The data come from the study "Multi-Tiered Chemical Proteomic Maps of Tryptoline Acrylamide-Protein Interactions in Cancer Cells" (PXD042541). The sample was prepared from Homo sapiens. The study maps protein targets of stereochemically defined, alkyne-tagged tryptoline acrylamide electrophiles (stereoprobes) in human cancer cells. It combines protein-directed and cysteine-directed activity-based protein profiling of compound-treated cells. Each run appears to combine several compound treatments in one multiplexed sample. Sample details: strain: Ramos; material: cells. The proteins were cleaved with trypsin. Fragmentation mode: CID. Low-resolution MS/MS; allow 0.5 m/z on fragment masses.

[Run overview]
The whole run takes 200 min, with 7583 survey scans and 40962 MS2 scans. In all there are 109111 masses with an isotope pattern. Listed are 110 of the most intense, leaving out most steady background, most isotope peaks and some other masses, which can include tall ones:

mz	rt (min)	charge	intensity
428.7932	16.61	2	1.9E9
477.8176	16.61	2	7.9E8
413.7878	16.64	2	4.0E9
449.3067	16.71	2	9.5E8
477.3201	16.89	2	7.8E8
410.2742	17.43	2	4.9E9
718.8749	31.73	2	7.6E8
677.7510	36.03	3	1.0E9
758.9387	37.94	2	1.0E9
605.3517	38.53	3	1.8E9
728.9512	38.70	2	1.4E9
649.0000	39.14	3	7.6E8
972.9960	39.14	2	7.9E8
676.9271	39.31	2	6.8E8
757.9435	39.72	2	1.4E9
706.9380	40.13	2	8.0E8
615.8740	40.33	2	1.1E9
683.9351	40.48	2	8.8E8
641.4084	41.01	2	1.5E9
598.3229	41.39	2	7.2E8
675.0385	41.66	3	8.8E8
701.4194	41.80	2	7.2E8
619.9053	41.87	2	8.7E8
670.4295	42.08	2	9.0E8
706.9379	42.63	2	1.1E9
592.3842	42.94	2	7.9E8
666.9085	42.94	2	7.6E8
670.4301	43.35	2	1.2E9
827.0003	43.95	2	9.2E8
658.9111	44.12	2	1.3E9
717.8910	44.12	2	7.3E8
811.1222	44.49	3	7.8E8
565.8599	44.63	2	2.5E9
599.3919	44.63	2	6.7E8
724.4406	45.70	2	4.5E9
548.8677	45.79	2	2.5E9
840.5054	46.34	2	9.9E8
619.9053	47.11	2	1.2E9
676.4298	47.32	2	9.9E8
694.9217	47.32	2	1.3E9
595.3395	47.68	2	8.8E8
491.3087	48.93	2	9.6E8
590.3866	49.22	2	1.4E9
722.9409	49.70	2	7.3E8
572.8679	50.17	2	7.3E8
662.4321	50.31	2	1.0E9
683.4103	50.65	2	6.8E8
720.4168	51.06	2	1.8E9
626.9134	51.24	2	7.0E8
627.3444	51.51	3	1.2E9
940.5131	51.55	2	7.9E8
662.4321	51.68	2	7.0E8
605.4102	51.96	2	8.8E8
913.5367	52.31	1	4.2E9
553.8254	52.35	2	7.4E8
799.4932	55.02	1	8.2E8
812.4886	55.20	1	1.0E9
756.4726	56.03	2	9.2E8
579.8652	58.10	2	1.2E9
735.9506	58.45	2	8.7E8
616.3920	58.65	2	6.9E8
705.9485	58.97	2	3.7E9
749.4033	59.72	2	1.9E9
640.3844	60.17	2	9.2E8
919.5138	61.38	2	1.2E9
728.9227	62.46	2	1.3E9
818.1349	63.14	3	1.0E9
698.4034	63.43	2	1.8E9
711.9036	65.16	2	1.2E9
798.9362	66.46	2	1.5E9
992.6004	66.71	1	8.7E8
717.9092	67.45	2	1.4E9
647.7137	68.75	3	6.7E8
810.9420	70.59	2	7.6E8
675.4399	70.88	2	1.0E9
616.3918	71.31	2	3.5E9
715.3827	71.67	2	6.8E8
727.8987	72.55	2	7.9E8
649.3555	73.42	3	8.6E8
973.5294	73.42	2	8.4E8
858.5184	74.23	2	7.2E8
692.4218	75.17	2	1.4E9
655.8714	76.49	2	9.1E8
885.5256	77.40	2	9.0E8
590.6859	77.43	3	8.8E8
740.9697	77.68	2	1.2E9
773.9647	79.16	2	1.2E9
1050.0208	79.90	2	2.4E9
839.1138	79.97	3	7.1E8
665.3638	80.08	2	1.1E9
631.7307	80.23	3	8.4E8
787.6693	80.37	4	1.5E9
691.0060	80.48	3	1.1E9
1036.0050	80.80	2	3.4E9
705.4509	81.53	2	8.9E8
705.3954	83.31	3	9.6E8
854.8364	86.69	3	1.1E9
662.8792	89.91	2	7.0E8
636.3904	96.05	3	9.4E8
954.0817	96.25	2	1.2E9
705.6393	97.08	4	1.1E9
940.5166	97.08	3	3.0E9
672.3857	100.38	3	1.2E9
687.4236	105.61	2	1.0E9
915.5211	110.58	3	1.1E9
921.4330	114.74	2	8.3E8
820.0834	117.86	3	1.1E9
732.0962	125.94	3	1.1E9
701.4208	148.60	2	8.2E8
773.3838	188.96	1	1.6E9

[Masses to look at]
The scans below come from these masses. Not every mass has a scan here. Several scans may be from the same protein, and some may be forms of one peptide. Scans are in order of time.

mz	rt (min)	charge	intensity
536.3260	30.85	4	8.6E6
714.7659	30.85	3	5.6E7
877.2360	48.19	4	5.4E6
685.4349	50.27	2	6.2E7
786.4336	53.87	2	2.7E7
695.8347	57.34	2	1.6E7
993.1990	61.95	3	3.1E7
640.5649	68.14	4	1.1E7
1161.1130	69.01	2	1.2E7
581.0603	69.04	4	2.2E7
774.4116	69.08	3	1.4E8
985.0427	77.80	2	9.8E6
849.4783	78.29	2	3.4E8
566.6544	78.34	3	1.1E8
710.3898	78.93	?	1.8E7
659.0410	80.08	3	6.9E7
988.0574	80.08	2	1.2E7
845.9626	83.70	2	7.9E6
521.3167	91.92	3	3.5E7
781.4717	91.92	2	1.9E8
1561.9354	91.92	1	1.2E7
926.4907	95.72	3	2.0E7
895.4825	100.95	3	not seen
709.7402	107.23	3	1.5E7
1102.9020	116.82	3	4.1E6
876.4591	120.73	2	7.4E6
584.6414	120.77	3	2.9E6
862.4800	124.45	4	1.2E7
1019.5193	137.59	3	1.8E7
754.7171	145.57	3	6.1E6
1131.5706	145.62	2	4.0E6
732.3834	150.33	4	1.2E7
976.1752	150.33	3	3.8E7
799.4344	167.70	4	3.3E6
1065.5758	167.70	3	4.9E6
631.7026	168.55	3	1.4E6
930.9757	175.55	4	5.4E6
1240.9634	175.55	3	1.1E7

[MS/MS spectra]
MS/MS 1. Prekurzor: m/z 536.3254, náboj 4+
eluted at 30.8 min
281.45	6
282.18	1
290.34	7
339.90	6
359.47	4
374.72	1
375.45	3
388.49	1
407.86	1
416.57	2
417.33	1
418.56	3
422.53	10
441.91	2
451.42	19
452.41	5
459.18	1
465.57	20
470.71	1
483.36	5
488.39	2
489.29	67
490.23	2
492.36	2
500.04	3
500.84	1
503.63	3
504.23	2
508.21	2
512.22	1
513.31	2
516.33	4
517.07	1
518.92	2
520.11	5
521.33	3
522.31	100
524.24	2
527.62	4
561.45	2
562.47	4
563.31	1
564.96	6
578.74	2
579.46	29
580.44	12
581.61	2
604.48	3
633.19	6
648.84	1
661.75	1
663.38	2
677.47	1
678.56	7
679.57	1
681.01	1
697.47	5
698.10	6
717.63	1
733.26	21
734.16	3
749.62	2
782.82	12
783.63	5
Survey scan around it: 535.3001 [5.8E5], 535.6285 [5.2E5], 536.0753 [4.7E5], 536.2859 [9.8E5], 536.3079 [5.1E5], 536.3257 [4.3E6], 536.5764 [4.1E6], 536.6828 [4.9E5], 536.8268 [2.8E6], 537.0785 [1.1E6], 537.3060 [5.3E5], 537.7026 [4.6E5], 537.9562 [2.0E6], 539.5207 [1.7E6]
Fragment ions:
451.42  y1 +K[TMTpro]
579.46  y2 +Q
678.56  y3 +V
604.48  b3 +[TMTpro]-NGQ
633.19  b6++ +IDK[TMTpro]
697.47  b7++ +E
733.26  b8++ +A
782.82  b9++ +V
562.47  y2-NH3
452.41  y1 isotope
563.31  y2-NH3 isotope
580.44  y2 isotope
679.57  y3 isotope
Leading candidate: [TMTpro]-NGQIDK[TMTpro]EAVQK[TMTpro]
ID confidence: very strong

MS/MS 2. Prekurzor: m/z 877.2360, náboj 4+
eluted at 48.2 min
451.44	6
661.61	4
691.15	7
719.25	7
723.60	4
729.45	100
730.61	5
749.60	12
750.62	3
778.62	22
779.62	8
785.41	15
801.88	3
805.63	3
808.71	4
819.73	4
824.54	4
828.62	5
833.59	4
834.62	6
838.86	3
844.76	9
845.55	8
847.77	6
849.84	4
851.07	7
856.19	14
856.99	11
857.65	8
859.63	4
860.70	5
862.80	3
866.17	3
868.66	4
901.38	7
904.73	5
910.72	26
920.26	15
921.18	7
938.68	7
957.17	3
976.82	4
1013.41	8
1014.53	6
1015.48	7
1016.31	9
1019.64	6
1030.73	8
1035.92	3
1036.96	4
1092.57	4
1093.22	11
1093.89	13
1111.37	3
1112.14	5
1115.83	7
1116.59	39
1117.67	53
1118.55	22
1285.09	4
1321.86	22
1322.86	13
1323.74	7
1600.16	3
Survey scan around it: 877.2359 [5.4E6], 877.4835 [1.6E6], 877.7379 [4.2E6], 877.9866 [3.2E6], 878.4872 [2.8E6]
Fragment ions:
451.44  y1 +K[TMTpro]
778.62  y4 +PTE
938.68  y5 +C[Carbamidomethyl]
1321.86  y9
661.61  y9++
719.25  y10++ +D
844.76  y14+++
920.26  y16+++ +PE
749.60  b4
819.73  b9++
1035.92  b10++ +K[TMTpro]
1093.22  b11++ +D
729.45  b11+++
785.41  b13+++ +PA
1285.09  b15++ +SQ
828.62  b5-H2O
750.62  b4 isotope
779.62  y4 isotope
1322.86  y9 isotope
Leading candidate: [TMTpro]-LAMEPEETK[TMTpro]K[TMTpro]DPASQC[Carbamidomethyl]PTEK[TMTpro]
ID confidence: very strong

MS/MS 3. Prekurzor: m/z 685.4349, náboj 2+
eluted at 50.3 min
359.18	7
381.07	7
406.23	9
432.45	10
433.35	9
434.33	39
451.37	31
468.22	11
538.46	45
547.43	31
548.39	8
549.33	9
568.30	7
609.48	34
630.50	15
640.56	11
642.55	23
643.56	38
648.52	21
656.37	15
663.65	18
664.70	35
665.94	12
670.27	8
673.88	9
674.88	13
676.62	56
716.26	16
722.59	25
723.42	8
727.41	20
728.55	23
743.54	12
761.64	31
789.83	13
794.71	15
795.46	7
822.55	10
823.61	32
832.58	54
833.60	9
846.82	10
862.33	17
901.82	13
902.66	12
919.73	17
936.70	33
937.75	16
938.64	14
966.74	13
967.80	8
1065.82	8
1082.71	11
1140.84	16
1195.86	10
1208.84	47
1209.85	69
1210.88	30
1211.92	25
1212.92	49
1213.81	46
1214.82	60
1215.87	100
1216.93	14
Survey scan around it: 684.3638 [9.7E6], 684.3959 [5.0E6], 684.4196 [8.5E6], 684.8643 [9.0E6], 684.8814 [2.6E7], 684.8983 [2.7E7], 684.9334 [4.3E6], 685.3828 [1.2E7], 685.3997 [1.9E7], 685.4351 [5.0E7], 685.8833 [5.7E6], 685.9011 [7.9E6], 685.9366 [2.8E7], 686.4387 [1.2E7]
Fragment ions:
451.37  y1 +K[TMTpro]
538.46  y2 +S
609.48  y3 +A
722.59  y4 +L
823.61  y5 +T
936.70  y6 +L
434.33  b1 +[TMTpro]-E
547.43  b2 +L
648.52  b3 +T
761.64  b4 +L
832.58  b5 +A
919.73  b6 +S
630.50  b3-H2O
743.54  b4-H2O
676.62  prec-H2O++
548.39  b2 isotope
723.42  y4 isotope
833.60  b5 isotope
937.75  y6 isotope
Leading candidate: [TMTpro]-ELTLASK[TMTpro]
ID confidence: very strong

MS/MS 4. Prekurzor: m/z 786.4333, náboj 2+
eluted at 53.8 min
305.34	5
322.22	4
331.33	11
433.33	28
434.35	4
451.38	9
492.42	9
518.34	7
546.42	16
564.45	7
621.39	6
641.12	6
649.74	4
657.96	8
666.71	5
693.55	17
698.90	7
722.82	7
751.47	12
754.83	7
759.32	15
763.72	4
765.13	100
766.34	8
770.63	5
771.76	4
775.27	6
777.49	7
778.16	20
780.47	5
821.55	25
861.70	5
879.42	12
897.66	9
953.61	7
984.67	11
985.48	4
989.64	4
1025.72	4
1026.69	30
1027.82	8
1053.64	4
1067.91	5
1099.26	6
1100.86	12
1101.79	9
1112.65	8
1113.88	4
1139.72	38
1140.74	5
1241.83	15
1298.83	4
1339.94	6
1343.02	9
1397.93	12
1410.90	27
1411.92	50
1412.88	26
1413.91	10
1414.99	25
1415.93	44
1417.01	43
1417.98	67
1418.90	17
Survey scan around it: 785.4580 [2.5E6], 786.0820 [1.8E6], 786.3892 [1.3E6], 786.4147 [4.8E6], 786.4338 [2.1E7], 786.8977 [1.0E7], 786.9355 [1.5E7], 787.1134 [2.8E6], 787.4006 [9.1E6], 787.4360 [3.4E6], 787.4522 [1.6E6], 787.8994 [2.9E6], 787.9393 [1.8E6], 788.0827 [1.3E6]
Fragment ions:
331.33  y3 +GVR
751.47  y6 +YQE
879.42  y7 +Q
1026.69  y8 +F
1139.72  y9 +L
433.33  b1 +[TMTpro]-Q
546.42  b2 +L
693.55  b3 +F
821.55  b4 +Q
984.67  b5 +Y
1112.65  b6 +Q
1241.83  b7 +E
1298.83  b8 +G
1397.93  b9 +V
518.34  a2
777.49  prec-H2O++
434.35  b1 isotope
985.48  b5 isotope
1027.82  y8 isotope
1140.74  y9 isotope
Leading candidate: [TMTpro]-QLFQYQEGVR
ID confidence: very strong

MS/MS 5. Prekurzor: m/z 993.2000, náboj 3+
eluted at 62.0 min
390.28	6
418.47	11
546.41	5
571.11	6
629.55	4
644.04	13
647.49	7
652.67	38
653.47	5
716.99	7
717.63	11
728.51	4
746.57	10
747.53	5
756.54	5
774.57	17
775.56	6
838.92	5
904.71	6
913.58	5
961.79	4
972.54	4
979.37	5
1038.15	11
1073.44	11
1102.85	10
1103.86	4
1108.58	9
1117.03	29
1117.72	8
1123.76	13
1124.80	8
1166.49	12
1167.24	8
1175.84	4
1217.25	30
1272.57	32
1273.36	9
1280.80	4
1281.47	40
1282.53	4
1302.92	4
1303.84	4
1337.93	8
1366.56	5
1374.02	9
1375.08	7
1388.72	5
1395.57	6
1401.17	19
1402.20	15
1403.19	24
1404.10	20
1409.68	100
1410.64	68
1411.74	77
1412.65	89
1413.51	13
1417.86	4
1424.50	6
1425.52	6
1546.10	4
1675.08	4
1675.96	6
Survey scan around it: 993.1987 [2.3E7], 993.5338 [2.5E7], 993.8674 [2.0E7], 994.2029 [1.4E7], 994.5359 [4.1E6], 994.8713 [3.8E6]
Fragment ions:
774.57  y7
571.11  y10++ +PIR
652.67  y11++ +Y
716.99  y12++ +E
1675.96  y14 +NE
1073.44  y19++
1117.03  y20++ +S
1166.49  y21++ +V
1280.80  y23++ +QT
418.47  b1 +[TMTpro]-L
546.41  b2 +Q
647.49  b3 +T
746.57  b4 +V
904.71  b6 +SA
961.79  b7 +G
1302.92  b10 +NVQ
1546.10  b12 +NE
1675.08  b13 +E
1102.85  b17++
756.54  y7-H2O
913.58  y8-NH3
1123.76  y10-NH3
728.51  b4-H2O
390.28  a1
747.53  b4 isotope
775.56  y7 isotope
1124.80  y10-NH3 isotope
Leading candidate: [TMTpro]-LQTVSAGNVQNEEYPIRPSTLNSR
ID confidence: very strong

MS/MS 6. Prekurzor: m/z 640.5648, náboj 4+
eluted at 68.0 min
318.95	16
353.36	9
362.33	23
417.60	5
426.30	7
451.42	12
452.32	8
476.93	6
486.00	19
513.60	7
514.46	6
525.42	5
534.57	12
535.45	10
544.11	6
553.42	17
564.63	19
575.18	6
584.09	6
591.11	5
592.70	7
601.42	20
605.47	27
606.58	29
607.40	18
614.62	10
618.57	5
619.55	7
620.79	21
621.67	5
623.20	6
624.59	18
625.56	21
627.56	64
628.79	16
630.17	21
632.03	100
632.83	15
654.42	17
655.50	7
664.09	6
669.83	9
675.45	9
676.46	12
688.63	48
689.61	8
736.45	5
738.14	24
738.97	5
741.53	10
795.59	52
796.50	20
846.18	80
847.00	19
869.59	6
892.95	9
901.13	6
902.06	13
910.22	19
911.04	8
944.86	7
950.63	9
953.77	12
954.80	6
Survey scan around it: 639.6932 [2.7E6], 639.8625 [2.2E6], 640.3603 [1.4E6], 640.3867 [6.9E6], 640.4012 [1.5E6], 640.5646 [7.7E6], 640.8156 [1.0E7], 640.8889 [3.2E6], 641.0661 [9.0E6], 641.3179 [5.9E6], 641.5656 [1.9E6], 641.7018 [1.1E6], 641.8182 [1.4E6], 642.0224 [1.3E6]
Fragment ions:
688.63  y10++
738.14  y11++ +V
795.59  y12++ +D
846.18  y13++ +T
910.22  y14++ +Q
953.77  y15++ +S
669.83  y16+++ +T
553.42  b2 +[TMTpro]-FT
654.42  b3 +T
869.59  b5 +SQ
525.42  a2
741.53  b4 or b16+++
655.50  b3 isotope
Leading candidate: [TMTpro]-FTTSQTDVYADHLDWHYR
ID confidence: very strong

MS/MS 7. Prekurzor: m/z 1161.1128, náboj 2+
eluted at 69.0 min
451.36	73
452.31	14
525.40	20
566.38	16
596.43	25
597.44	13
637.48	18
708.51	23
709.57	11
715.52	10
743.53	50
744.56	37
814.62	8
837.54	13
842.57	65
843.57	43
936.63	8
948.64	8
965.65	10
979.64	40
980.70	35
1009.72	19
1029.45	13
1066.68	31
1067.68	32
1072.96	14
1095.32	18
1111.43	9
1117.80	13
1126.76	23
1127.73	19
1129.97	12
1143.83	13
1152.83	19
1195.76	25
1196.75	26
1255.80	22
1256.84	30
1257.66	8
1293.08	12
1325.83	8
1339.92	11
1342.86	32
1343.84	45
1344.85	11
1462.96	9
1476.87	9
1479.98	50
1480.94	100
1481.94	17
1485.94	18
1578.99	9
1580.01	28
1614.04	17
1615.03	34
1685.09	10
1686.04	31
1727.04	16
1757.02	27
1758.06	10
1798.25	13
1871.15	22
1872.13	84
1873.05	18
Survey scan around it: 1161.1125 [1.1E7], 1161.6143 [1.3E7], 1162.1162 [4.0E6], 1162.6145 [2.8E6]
Fragment ions:
451.36  y1 +K[TMTpro]
566.38  y2 +D
637.48  y3 +A
708.51  y4 +A
837.54  y5 +E
965.65  y6 +Q
1066.68  y7 +T
1195.76  y8 +E
1342.86  y9 +F
1479.98  y10 +H
1578.99  y11 +V
525.40  b2 +[TMTpro]-GY
596.43  b3 +A
743.53  b4 +F
842.57  b5 +V
979.64  b6 +H
1126.76  b7 +F
1255.80  b8 +E
1614.04  b11 +TQE
1871.15  b14 +AAD
948.64  y6-NH3
1325.83  y9-NH3
715.52  a4
814.62  a5
452.31  y1 isotope
597.44  b3 isotope
709.57  y4 isotope
843.57  b5 isotope
1127.73  b7 isotope
Leading candidate: [TMTpro]-GYAFVHFETQEAADK[TMTpro]
ID confidence: very strong

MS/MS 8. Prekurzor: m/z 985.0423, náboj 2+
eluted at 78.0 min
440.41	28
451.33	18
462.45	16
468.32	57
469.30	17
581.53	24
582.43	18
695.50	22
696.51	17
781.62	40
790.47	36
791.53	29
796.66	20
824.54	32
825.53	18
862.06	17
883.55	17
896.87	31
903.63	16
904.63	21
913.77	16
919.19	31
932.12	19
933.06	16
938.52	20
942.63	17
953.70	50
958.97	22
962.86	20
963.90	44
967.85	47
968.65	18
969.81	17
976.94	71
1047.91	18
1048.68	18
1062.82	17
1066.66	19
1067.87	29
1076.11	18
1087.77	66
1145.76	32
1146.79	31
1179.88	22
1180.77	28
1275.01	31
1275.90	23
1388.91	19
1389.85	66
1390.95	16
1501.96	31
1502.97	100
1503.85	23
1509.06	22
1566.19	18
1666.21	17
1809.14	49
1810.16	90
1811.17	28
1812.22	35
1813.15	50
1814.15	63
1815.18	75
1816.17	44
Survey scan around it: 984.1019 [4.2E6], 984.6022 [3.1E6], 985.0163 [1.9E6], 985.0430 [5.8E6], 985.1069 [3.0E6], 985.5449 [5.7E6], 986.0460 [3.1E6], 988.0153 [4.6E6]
Fragment ions:
462.45  y4
790.47  y7 +SQL
903.63  y8 +L
1145.76  y10 +NQ
1275.01  y11 +E
1388.91  y12 +N
1501.96  y13 +L
468.32  b1 +[TMTpro]-Y
581.53  b2 +L
695.50  b3 +N
824.54  b4 +E
938.52  b5 +N
1066.66  b6 +Q
1179.88  b7 +L
1048.68  b6-H2O
440.41  a1
796.66  a4
976.94  prec-NH3++
469.30  b1 isotope
825.53  b4 isotope
1275.90  y11 isotope
Leading candidate: [TMTpro]-YLNENQLSQLSVTR
ID confidence: very strong

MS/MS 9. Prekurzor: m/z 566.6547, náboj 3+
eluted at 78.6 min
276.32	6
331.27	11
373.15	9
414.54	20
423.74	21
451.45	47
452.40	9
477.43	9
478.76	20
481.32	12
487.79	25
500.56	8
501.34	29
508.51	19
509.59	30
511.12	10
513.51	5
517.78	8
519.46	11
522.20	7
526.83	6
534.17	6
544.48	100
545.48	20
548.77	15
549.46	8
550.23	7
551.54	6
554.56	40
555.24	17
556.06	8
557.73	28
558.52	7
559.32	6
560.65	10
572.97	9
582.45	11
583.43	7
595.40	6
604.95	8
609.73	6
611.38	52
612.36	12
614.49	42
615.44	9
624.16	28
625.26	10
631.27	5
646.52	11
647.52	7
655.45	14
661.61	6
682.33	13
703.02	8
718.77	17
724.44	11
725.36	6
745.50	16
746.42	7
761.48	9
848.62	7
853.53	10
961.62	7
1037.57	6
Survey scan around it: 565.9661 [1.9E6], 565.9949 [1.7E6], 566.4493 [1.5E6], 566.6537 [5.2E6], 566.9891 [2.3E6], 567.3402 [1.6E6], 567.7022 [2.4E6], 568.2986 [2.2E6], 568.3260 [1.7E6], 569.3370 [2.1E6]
Fragment ions:
276.32  y2 +TR
554.56  y4 +YD
611.38  y5 +G
724.44  y6 +L
477.43  y8++ +TQ
526.83  y9++ +V
646.52  b3 +[TMTpro]-ELV
745.50  b4 +V
487.79  b6++ +TQ
544.48  b7++ +L
572.97  b8++ +G
703.02  b10-H2O++
519.46  a2
612.36  y5 isotope
725.36  y6 isotope
746.42  b4 isotope
Leading candidate: [TMTpro]-ELVVTQLGYDTR
ID confidence: very strong

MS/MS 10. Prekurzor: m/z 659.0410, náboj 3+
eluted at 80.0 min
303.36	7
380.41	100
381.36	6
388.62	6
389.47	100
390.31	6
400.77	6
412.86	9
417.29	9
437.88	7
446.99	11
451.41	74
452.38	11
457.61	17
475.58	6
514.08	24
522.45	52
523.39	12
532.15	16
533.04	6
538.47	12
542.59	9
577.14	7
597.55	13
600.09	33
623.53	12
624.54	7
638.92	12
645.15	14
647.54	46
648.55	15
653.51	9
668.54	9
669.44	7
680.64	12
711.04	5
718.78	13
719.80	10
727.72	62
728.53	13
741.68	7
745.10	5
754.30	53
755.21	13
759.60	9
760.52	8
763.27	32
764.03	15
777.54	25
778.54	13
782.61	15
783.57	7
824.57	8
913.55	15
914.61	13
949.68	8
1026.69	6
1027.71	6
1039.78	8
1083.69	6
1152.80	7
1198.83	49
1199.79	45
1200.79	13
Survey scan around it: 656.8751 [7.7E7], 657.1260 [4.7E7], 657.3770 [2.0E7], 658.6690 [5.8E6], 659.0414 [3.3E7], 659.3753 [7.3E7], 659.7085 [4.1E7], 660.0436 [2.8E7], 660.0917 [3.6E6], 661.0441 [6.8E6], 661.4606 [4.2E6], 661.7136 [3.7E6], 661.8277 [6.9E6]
Fragment ions:
451.41  y1 +K[TMTpro]
522.45  y2 +A
623.53  y3 +T
680.64  y4 +G
777.54  y5 +P
389.47  y5++
446.99  y6++ +D
949.68  y7 +G
475.58  y7++
532.15  y8++ +L
597.55  y9++ +M
782.61  b7
913.55  b8 +M
457.61  b8++
1026.69  b9 +L
514.08  b9++
1083.69  b10 +G
542.59  b10++
1198.83  b11 +D
600.09  b11++
727.72  b14++ +PGT
763.27  b15++ +A
645.15  y10-H2O++
452.38  y1 isotope
523.39  y2 isotope
778.54  y5 isotope
783.57  b7 isotope
1199.79  b11 isotope
Leading candidate: RGDINLLMLGDPGTAK[TMTpro]
ID confidence: very strong

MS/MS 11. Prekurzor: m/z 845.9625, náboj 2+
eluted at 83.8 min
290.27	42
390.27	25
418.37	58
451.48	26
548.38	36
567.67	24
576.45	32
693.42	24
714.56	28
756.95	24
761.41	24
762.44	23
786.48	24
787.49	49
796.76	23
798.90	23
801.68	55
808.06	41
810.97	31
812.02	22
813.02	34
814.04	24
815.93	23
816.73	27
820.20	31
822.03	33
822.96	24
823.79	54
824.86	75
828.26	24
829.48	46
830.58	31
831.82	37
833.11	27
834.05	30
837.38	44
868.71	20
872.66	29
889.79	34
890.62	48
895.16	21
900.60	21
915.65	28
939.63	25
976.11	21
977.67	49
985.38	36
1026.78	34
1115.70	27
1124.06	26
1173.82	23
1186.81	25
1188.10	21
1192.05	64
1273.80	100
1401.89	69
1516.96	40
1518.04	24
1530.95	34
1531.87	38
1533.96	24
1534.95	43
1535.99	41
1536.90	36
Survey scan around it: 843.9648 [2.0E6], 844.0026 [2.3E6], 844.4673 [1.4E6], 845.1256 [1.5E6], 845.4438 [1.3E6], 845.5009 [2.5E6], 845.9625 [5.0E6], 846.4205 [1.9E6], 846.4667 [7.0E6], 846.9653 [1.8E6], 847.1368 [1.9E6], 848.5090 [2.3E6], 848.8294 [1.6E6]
Fragment ions:
290.27  y2 +DR
714.56  y6
801.68  y7 +S
1115.70  y9 +WQ
1186.81  y10 +A
1273.80  y11 +S
418.37  b1 +[TMTpro]-I
576.45  b3 +SA
890.62  b5 +WQ
977.67  b6 +S
1173.82  b8 +PV
1401.89  b10 +LD
1516.96  b11 +D
872.66  b5-H2O
390.27  a1
548.38  a3
837.38  prec-H2O++
1518.04  b11 isotope
Leading candidate: [TMTpro]-ISAWQSPVLDDR
ID confidence: very strong

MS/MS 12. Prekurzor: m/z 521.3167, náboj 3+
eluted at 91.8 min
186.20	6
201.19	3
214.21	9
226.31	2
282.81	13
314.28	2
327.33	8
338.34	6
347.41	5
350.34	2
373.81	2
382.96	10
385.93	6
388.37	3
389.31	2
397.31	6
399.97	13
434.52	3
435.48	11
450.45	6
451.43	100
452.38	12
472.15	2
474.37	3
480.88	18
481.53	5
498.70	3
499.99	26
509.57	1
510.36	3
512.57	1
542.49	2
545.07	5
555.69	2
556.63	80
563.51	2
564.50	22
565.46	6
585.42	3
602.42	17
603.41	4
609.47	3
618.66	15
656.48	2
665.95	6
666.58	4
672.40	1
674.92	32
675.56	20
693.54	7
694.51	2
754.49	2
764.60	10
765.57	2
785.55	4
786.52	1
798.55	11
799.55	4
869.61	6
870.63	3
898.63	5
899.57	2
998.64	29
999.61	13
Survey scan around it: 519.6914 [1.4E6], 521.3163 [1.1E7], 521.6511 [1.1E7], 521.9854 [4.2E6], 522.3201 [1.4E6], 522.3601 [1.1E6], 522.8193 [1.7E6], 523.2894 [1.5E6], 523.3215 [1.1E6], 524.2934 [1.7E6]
Fragment ions:
451.43  y1 +K[TMTpro]
564.50  y2 +L
282.81  y2++
693.54  y3 +E
347.41  y3++
764.60  y4 +A
382.96  y4++
480.88  y6++ +PV
545.07  y7++ +Q
618.66  y8++ +F
674.92  y9++ +I
214.21  b2 +NV
327.33  b3 +I
474.37  b4 +F
602.42  b5 +Q
798.55  b7 +PV
399.97  b7++
869.61  b8 +A
435.48  b8++
998.64  b9 +E
499.99  b9++
556.63  b10++ +L
609.47  y8-H2O++
585.42  b5-NH3
186.20  a2
452.38  y1 isotope
565.46  y2 isotope
603.41  b5 isotope
694.51  y3 isotope
765.57  y4 isotope
799.55  b7 isotope
870.63  b8 isotope
999.61  b9 isotope
Leading candidate: NVIFQPVAELK[TMTpro]
ID confidence: very strong

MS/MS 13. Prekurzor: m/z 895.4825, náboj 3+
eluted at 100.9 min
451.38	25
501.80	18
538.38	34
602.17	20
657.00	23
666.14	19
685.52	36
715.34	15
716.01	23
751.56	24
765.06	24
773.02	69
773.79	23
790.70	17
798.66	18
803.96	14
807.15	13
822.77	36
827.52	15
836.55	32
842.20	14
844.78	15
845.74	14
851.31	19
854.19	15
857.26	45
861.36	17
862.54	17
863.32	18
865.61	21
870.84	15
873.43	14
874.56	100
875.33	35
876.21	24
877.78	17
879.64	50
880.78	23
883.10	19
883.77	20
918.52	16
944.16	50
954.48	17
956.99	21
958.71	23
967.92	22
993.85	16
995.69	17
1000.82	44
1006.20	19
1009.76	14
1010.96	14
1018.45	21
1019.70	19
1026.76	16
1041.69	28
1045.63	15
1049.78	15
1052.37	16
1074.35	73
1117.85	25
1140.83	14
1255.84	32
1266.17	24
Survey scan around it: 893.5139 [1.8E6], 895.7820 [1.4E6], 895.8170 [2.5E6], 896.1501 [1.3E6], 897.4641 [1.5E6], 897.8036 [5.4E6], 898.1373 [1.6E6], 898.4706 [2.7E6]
Fragment ions:
451.38  y1 +K[TMTpro]
538.38  y2 +S
685.52  y3 +F
798.66  y4 +L
1041.69  y6 +NE
1140.83  y7 +V
1255.84  y8 +D
842.20  y12++
967.92  y14++ +NH
751.56  b4
865.61  b5 +N
501.80  b6++ +H
666.14  b9++ +LSQ
773.02  b11++ +VD
822.77  b12++ +V
879.64  b13++ +N
944.16  b14++ +E
1000.82  b15++ +L
1074.35  b16++ +F
1117.85  b17++ +S
Leading candidate: [TMTpro]-AYPDNHLSQVDVNELFSK[TMTpro]
ID confidence: very strong

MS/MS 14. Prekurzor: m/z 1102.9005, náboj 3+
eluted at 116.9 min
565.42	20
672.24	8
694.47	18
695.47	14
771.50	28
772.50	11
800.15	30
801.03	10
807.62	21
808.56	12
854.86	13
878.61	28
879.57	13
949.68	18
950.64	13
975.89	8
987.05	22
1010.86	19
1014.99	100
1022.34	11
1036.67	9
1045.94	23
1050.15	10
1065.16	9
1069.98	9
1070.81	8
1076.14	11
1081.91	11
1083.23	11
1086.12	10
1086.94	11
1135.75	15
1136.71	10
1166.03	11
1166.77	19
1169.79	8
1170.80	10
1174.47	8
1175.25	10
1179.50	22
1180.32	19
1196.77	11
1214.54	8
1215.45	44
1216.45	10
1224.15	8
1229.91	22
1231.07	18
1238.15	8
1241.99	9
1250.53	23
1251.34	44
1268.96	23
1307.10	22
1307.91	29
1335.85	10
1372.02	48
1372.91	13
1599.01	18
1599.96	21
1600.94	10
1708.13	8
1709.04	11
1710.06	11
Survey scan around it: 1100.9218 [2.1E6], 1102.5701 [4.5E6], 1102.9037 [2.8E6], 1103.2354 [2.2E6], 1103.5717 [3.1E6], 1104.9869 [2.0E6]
Fragment ions:
565.42  y2 +NK[TMTpro]
694.47  y3 +E
807.62  y4 +L
878.61  y5 +A
949.68  y6 +A
1135.75  y7 +W
1335.85  y9 +AQ[Deamidated]
1709.04  y12 +PFE
1010.86  y15++ +PVD
1169.79  y18++ +GTC[Carbamidomethyl]
1268.96  y20++ +PT
771.50  b4
800.15  b12++
1022.34  b16++
1215.45  b19++ +Q[Deamidated]WA
1372.02  b22++ +ALE
1170.80  b18-H2O++
772.50  b4 isotope
808.56  y4 isotope
879.57  y5 isotope
950.64  y6 isotope
1136.71  y7 isotope
1710.06  y12 isotope
Leading candidate: [TMTpro]-HTEVPTGTC[Carbamidomethyl]PVDPFEAQ[Deamidated]WAALENK[TMTpro]
ID confidence: moderate

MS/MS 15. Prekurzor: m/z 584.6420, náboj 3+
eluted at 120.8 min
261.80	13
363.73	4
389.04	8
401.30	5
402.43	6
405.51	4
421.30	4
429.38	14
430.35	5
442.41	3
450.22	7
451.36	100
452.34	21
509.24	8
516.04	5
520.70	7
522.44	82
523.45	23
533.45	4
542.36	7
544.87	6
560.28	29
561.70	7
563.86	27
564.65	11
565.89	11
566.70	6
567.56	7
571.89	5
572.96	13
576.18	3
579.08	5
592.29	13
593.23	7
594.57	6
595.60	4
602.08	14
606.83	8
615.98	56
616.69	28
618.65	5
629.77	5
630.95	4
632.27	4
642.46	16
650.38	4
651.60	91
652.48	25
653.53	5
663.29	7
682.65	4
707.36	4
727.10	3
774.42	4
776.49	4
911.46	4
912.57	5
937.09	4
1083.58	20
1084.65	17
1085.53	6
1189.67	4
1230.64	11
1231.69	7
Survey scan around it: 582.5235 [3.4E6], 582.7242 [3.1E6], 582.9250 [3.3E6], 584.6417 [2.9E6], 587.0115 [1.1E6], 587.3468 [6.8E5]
Fragment ions:
451.36  y1 +K[TMTpro]
522.44  y2 +A
261.80  y2++
421.30  y5++ +DGF
429.38  b4
592.29  b5 +Y
707.36  b6 +D
911.46  b8 +GF
1083.58  b10 +DG
542.36  b10++
1230.64  b11 +F
615.98  b11++
651.60  b12++ +A
571.89  y8-H2O++
533.45  b10-H2O++
606.83  b11-H2O++
642.46  b12-H2O++
401.30  a4
430.35  b4 isotope
452.34  y1 isotope
1084.65  b10 isotope
1231.69  b11 isotope
Leading candidate: MLAIYDGFDGFAK[TMTpro]
ID confidence: very strong

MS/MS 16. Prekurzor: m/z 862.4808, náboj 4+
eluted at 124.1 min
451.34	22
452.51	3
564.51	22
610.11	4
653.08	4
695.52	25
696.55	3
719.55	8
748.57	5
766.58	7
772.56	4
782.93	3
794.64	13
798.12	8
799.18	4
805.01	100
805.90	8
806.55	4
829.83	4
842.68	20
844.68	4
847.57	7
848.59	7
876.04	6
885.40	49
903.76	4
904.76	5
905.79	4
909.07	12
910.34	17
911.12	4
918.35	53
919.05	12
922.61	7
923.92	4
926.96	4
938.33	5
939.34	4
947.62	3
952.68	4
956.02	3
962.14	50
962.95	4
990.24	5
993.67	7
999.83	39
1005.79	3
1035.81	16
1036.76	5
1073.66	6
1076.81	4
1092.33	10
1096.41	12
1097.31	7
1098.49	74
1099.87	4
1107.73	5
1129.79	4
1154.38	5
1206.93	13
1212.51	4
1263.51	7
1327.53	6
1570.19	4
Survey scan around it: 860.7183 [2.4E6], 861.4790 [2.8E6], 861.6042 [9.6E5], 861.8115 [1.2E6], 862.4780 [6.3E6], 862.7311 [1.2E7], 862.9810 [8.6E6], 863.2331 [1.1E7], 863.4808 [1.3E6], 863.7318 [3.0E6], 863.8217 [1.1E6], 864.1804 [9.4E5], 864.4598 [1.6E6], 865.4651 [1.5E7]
Fragment ions:
451.34  y1 +K[TMTpro]
564.51  y2 +L
695.52  y3 +M
794.64  y4 +V
922.61  y5 +Q
1035.81  y6 +I
903.76  y13++
1073.66  y16++ +RPS
910.34  y21+++
719.55  b4
947.62  b6 +EV
1206.93  b19++
805.01  b19+++
1263.51  b20++ +I
842.68  b20+++
1327.53  b21++ +Q
885.40  b21+++
918.35  b22+++ +V
962.14  b23+++ +M
999.83  b24+++ +L
452.51  y1 isotope
1036.76  y6 isotope
Leading candidate: [TMTpro]-EVADEVTRPRPSGEEVLQDIQVMLK[TMTpro]
ID confidence: very strong

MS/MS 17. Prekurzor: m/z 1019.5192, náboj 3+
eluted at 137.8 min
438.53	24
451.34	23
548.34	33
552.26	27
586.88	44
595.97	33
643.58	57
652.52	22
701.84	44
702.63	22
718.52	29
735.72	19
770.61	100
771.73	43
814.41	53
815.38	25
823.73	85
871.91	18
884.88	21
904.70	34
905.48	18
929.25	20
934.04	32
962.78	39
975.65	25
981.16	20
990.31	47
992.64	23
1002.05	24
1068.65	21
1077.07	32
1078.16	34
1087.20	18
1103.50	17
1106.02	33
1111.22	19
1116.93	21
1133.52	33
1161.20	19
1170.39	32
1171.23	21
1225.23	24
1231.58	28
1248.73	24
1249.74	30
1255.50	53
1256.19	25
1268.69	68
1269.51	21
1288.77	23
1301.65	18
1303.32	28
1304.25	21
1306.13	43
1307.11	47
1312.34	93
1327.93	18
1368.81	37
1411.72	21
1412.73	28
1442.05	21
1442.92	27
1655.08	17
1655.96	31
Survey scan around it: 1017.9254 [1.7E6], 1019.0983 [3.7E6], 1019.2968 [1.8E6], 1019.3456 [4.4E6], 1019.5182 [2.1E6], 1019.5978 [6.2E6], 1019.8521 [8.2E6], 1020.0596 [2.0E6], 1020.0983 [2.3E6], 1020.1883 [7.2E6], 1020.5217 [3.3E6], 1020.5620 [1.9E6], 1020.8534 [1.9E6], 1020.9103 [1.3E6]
Fragment ions: nothing assigned
Leading candidate: no reliable match

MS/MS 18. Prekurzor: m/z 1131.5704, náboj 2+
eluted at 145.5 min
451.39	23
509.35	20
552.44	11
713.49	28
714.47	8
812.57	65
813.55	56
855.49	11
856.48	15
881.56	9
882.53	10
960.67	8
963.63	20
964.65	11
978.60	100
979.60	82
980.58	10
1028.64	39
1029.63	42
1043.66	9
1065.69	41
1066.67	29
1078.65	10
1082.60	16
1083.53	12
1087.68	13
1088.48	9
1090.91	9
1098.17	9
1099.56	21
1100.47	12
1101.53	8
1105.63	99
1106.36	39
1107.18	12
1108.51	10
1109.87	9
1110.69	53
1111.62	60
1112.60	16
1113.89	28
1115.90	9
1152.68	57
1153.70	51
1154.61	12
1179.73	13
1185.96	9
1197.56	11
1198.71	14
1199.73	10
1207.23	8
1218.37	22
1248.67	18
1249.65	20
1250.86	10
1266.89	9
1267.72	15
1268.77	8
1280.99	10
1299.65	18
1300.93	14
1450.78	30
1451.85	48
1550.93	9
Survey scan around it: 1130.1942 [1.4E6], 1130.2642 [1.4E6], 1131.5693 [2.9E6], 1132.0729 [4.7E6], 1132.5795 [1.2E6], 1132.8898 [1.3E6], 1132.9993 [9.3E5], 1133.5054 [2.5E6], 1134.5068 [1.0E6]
Fragment ions:
451.39  y1 +K[TMTpro]
552.44  y2 +T
881.56  y5 +EEA
978.60  y6 +P
1065.69  y7 +S
1152.68  y8 +S
1299.65  y9 +F
1450.78  y10 +C[Trioxidation]
509.35  b2 +[TMTpro]-GF
713.49  b4 +GF
812.57  b5 +V
963.63  b6 +C[Trioxidation]
1110.69  b7 +F
1197.56  b8 +S
960.67  y6-H2O
1179.73  b8-H2O
1082.60  a7
714.47  b4 isotope
964.65  b6 isotope
1066.67  y7 isotope
1153.70  y8 isotope
Leading candidate: [TMTpro]-GFGFVC[Trioxidation]FSSPEEATK[TMTpro]
ID confidence: strong

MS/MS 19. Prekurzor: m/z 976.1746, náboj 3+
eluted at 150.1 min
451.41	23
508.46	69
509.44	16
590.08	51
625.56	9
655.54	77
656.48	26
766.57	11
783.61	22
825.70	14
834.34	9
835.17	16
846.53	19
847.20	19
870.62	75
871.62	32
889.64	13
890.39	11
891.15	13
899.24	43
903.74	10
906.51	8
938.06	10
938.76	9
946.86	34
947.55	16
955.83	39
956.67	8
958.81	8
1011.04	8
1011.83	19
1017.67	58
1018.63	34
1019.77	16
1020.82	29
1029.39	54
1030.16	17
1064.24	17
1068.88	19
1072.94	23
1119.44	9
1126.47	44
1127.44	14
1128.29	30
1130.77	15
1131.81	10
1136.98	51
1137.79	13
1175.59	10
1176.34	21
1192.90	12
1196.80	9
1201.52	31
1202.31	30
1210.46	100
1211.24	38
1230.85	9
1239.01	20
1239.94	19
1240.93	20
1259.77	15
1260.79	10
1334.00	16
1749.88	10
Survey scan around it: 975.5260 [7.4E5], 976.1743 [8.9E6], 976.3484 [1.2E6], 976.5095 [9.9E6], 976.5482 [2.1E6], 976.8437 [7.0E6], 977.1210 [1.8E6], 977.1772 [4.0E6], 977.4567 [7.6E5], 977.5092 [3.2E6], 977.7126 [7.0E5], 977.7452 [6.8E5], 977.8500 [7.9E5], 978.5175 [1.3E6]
Fragment ions:
451.41  y1 +K[TMTpro]
508.46  y2 +G
655.54  y3 +F
783.61  y4 +Q
870.62  y5 +S
1017.67  y6 +F
1130.77  y7 +L
1259.77  y8 +E
846.53  y9++ +K[TMTpro]
946.86  y11++ +SL
1011.04  y12++ +E
1068.88  y13++ +D
1126.47  y14++ +D
906.51  b8
899.24  b13++
955.83  b14++ +L
1029.39  b15++ +F
1072.94  b16++ +S
1136.98  b17++ +Q
1210.46  b18++ +F
1239.01  b19++ +G
766.57  y4-NH3
825.70  b12-H2O++
509.44  y2 isotope
656.48  y3 isotope
871.62  y5 isotope
1018.63  y6 isotope
1131.81  y7 isotope
1260.79  y8 isotope
Leading candidate: NFGEEVDDESLK[TMTpro]ELFSQFGK[TMTpro]
ID confidence: very strong

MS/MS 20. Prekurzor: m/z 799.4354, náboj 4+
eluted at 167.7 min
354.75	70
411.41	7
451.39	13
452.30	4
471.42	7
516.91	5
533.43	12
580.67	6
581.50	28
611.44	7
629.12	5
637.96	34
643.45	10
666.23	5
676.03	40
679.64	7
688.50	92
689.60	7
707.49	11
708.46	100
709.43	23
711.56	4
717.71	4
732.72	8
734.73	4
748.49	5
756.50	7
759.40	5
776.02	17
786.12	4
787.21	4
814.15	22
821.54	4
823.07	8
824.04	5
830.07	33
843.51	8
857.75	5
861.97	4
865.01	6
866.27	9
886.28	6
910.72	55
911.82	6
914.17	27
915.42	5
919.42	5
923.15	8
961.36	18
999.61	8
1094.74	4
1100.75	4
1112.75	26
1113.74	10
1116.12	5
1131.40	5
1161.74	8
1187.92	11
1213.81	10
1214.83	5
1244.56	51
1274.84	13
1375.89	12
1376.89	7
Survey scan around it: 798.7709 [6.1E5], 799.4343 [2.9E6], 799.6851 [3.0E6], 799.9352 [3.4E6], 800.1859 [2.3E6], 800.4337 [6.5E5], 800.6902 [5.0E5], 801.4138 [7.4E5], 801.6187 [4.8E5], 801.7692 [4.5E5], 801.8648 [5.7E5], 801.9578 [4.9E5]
Fragment ions:
451.39  y1 +K[TMTpro]
611.44  y2 +C[Carbamidomethyl]
708.46  y3 +P
354.75  y3++
821.54  y4 +I
411.41  y4++
676.03  y9++
732.72  y10++ +L
776.02  y11++ +S
861.97  y13++ +TA
910.72  y14++ +P
961.36  y15++ +T
533.43  b2 +[TMTpro]-EV
759.40  b4 +PE
919.42  b5 +C[Carbamidomethyl]
1161.74  b7 +LE
581.50  b7++
1274.84  b8 +I
637.96  b8++
1375.89  b9 +T
688.50  b9++
823.07  b12++ +PTA
923.15  b14++ +SL
1131.40  b18++
1187.92  b19++ +L
1244.56  b20++ +I
814.15  b12-H2O++
914.17  b14-H2O++
452.30  y1 isotope
709.43  y3 isotope
1376.89  b9 isotope
Leading candidate: [TMTpro]-EVPEC[Carbamidomethyl]LEITPTASLPGDFLIPC[Carbamidomethyl]K[TMTpro]
ID confidence: very strong

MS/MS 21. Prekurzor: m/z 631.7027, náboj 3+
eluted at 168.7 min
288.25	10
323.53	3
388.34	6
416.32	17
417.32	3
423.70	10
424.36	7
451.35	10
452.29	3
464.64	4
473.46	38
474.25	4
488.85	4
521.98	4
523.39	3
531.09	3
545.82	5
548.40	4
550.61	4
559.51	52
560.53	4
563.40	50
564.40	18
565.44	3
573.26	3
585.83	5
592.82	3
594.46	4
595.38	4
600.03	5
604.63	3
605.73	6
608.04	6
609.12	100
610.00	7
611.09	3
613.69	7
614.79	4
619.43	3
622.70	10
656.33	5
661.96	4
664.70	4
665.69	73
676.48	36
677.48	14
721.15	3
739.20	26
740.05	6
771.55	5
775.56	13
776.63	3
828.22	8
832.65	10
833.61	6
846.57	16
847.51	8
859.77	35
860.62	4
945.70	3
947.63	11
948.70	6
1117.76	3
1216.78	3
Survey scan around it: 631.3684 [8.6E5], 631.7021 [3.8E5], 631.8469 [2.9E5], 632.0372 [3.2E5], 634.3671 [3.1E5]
Fragment ions:
288.25  y2 +LR
416.32  y3 +Q
563.40  y4 +F
676.48  y5 +I
832.65  y7 +GV
947.63  y8 +D
846.57  b5
945.70  b6 +V
473.46  b6++
1216.78  b9 +DGV
609.12  b9++
665.69  b10++ +I
739.20  b11++ +F
859.77  b13++ +QL
559.51  y10++ or b8++
775.56  y6 or b4
417.32  y3 isotope
564.40  y4 isotope
677.48  y5 isotope
833.61  y7 isotope
847.51  b5 isotope
948.70  y8 isotope
Leading candidate: [TMTpro]-LDLEAVDGVIFQLR with an M+1 precursor
ID confidence: very strong

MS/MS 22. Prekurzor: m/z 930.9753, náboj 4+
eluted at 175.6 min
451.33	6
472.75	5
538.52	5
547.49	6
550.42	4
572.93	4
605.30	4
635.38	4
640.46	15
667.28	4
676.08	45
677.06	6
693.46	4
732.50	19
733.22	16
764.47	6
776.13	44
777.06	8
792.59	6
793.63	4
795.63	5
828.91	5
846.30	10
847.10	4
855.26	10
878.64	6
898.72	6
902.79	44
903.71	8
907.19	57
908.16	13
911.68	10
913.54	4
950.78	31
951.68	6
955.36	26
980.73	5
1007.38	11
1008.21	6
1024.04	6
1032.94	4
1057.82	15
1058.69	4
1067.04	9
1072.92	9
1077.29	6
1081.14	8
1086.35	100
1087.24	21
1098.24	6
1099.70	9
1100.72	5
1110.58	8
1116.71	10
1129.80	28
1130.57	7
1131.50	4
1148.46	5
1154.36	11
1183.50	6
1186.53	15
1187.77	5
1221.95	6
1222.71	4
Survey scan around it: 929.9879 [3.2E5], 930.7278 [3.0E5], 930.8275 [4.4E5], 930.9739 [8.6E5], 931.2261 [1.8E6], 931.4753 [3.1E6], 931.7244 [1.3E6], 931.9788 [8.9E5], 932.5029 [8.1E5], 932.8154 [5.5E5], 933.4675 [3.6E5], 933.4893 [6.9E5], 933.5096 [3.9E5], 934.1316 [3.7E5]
Fragment ions:
635.38  y5
1007.38  y8 +EDQ
907.19  y16++
950.78  y17++ +S
1057.82  y19++ +TL
1086.35  y20++ +G
1129.80  y21++ +S
1186.53  y22++ +L
693.46  b3 +[TMTpro]-LFQ
792.59  b4 +V
980.73  b6 +ST
640.46  b9++ +LDA
676.08  b10++ +A
732.50  b11++ +L
776.13  b12++ +S
855.26  b14++ +GT
911.68  b15++ +L
955.36  b16++ +S
793.63  b4 isotope
1008.21  y8 isotope
Leading candidate: [TMTpro]-LFQVSTLDAALSGTLSGVEGFTSQEDQEMLSR
ID confidence: very strong

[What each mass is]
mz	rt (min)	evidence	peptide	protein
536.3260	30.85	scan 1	[TMTpro]-NGQIDK[TMTpro]EAVQK[TMTpro]	PFKP
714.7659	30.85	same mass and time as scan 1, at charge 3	[TMTpro]-NGQIDK[TMTpro]EAVQK[TMTpro]	PFKP
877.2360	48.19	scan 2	[TMTpro]-LAMEPEETK[TMTpro]K[TMTpro]DPASQC[Carbamidomethyl]PTEK[TMTpro]	BACH1
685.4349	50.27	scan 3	[TMTpro]-ELTLASK[TMTpro]	PCF11
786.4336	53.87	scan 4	[TMTpro]-QLFQYQEGVR	PCF11
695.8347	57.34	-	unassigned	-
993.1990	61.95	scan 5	[TMTpro]-LQTVSAGNVQNEEYPIRPSTLNSR	STIL
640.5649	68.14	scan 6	[TMTpro]-FTTSQTDVYADHLDWHYR	PCF11
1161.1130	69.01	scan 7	[TMTpro]-GYAFVHFETQEAADK[TMTpro]	PABPC4
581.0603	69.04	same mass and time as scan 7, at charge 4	[TMTpro]-GYAFVHFETQEAADK[TMTpro]	PABPC4
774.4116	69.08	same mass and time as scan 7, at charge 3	[TMTpro]-GYAFVHFETQEAADK[TMTpro]	PABPC4
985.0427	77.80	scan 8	[TMTpro]-YLNENQLSQLSVTR	STIL
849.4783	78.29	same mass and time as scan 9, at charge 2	[TMTpro]-ELVVTQLGYDTR	PFKP
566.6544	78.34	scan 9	[TMTpro]-ELVVTQLGYDTR	PFKP
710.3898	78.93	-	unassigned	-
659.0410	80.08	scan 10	RGDINLLMLGDPGTAK[TMTpro]	MCM5
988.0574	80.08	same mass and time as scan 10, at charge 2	RGDINLLMLGDPGTAK[TMTpro]	MCM5
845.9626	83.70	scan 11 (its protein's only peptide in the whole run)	[TMTpro]-ISAWQSPVLDDR	GBA2 (rests on one peptide)
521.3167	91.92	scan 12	NVIFQPVAELK[TMTpro]	PFKP
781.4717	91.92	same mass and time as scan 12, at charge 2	NVIFQPVAELK[TMTpro]	PFKP
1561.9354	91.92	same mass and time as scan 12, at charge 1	NVIFQPVAELK[TMTpro]	PFKP
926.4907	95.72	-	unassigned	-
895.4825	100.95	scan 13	[TMTpro]-AYPDNHLSQVDVNELFSK[TMTpro]	PCF11
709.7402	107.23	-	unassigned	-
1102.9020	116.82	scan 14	[TMTpro]-HTEVPTGTC[Carbamidomethyl]PVDPFEAQ[Deamidated]WAALENK[TMTpro] (uncertain)	NUMB, if the peptide is right
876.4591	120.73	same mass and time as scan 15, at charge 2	MLAIYDGFDGFAK[TMTpro]	PFKP
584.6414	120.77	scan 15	MLAIYDGFDGFAK[TMTpro]	PFKP
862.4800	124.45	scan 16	[TMTpro]-EVADEVTRPRPSGEEVLQDIQVMLK[TMTpro]	MCM5
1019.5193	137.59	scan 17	unassigned	-
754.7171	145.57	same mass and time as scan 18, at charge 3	[TMTpro]-GFGFVC[Trioxidation]FSSPEEATK[TMTpro]	PABPC4 (or a close relative)
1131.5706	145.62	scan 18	[TMTpro]-GFGFVC[Trioxidation]FSSPEEATK[TMTpro]	PABPC4 (or a close relative)
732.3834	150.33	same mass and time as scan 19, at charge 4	NFGEEVDDESLK[TMTpro]ELFSQFGK[TMTpro]	PABPC4
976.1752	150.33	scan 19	NFGEEVDDESLK[TMTpro]ELFSQFGK[TMTpro]	PABPC4
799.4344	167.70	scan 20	[TMTpro]-EVPEC[Carbamidomethyl]LEITPTASLPGDFLIPC[Carbamidomethyl]K[TMTpro]	STIL
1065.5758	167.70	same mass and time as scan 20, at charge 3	[TMTpro]-EVPEC[Carbamidomethyl]LEITPTASLPGDFLIPC[Carbamidomethyl]K[TMTpro]	STIL
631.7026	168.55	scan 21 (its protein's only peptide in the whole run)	[TMTpro]-LDLEAVDGVIFQLR with an M+1 precursor	UNKL (or a close relative) (rests on one peptide)
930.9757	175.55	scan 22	[TMTpro]-LFQVSTLDAALSGTLSGVEGFTSQEDQEMLSR	MCM5
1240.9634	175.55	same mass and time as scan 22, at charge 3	[TMTpro]-LFQVSTLDAALSGTLSGVEGFTSQEDQEMLSR	MCM5

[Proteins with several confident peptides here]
- Scans 1, 9, 12 and 15: 4 peptides of ATP-dependent 6-phosphofructokinase, platelet type (PFKP, Q01813). These scans cover residues 151-161, 290-301, 443-455 and 726-736 of its 784 residues.
- Scans 3, 4, 6 and 13: 4 peptides of Pre-mRNA cleavage complex 2 protein Pcf11 (PCF11, O94913). These scans cover residues 655-661, 691-700, 1258-1275 and 1350-1367 of its 1555 residues.
- Scans 5, 8 and 20: 3 peptides of SCL-interrupting locus protein (STIL, Q15468). These scans cover residues 105-127, 538-561 and 1071-1084 of its 1287 residues.
- Scans 7, 18 and 19: 3 peptides of Polyadenylate-binding protein 4 (PABPC4, Q13310). These scans cover residues 139-153, 197-216 and 334-348 of its 644 residues. 1 of the peptides could also come from a close relative.
- Scans 10, 16 and 22: 3 peptides of DNA replication licensing factor MCM5 (MCM5, P33992). These scans cover residues 105-129, 372-387 and 643-674 of its 734 residues.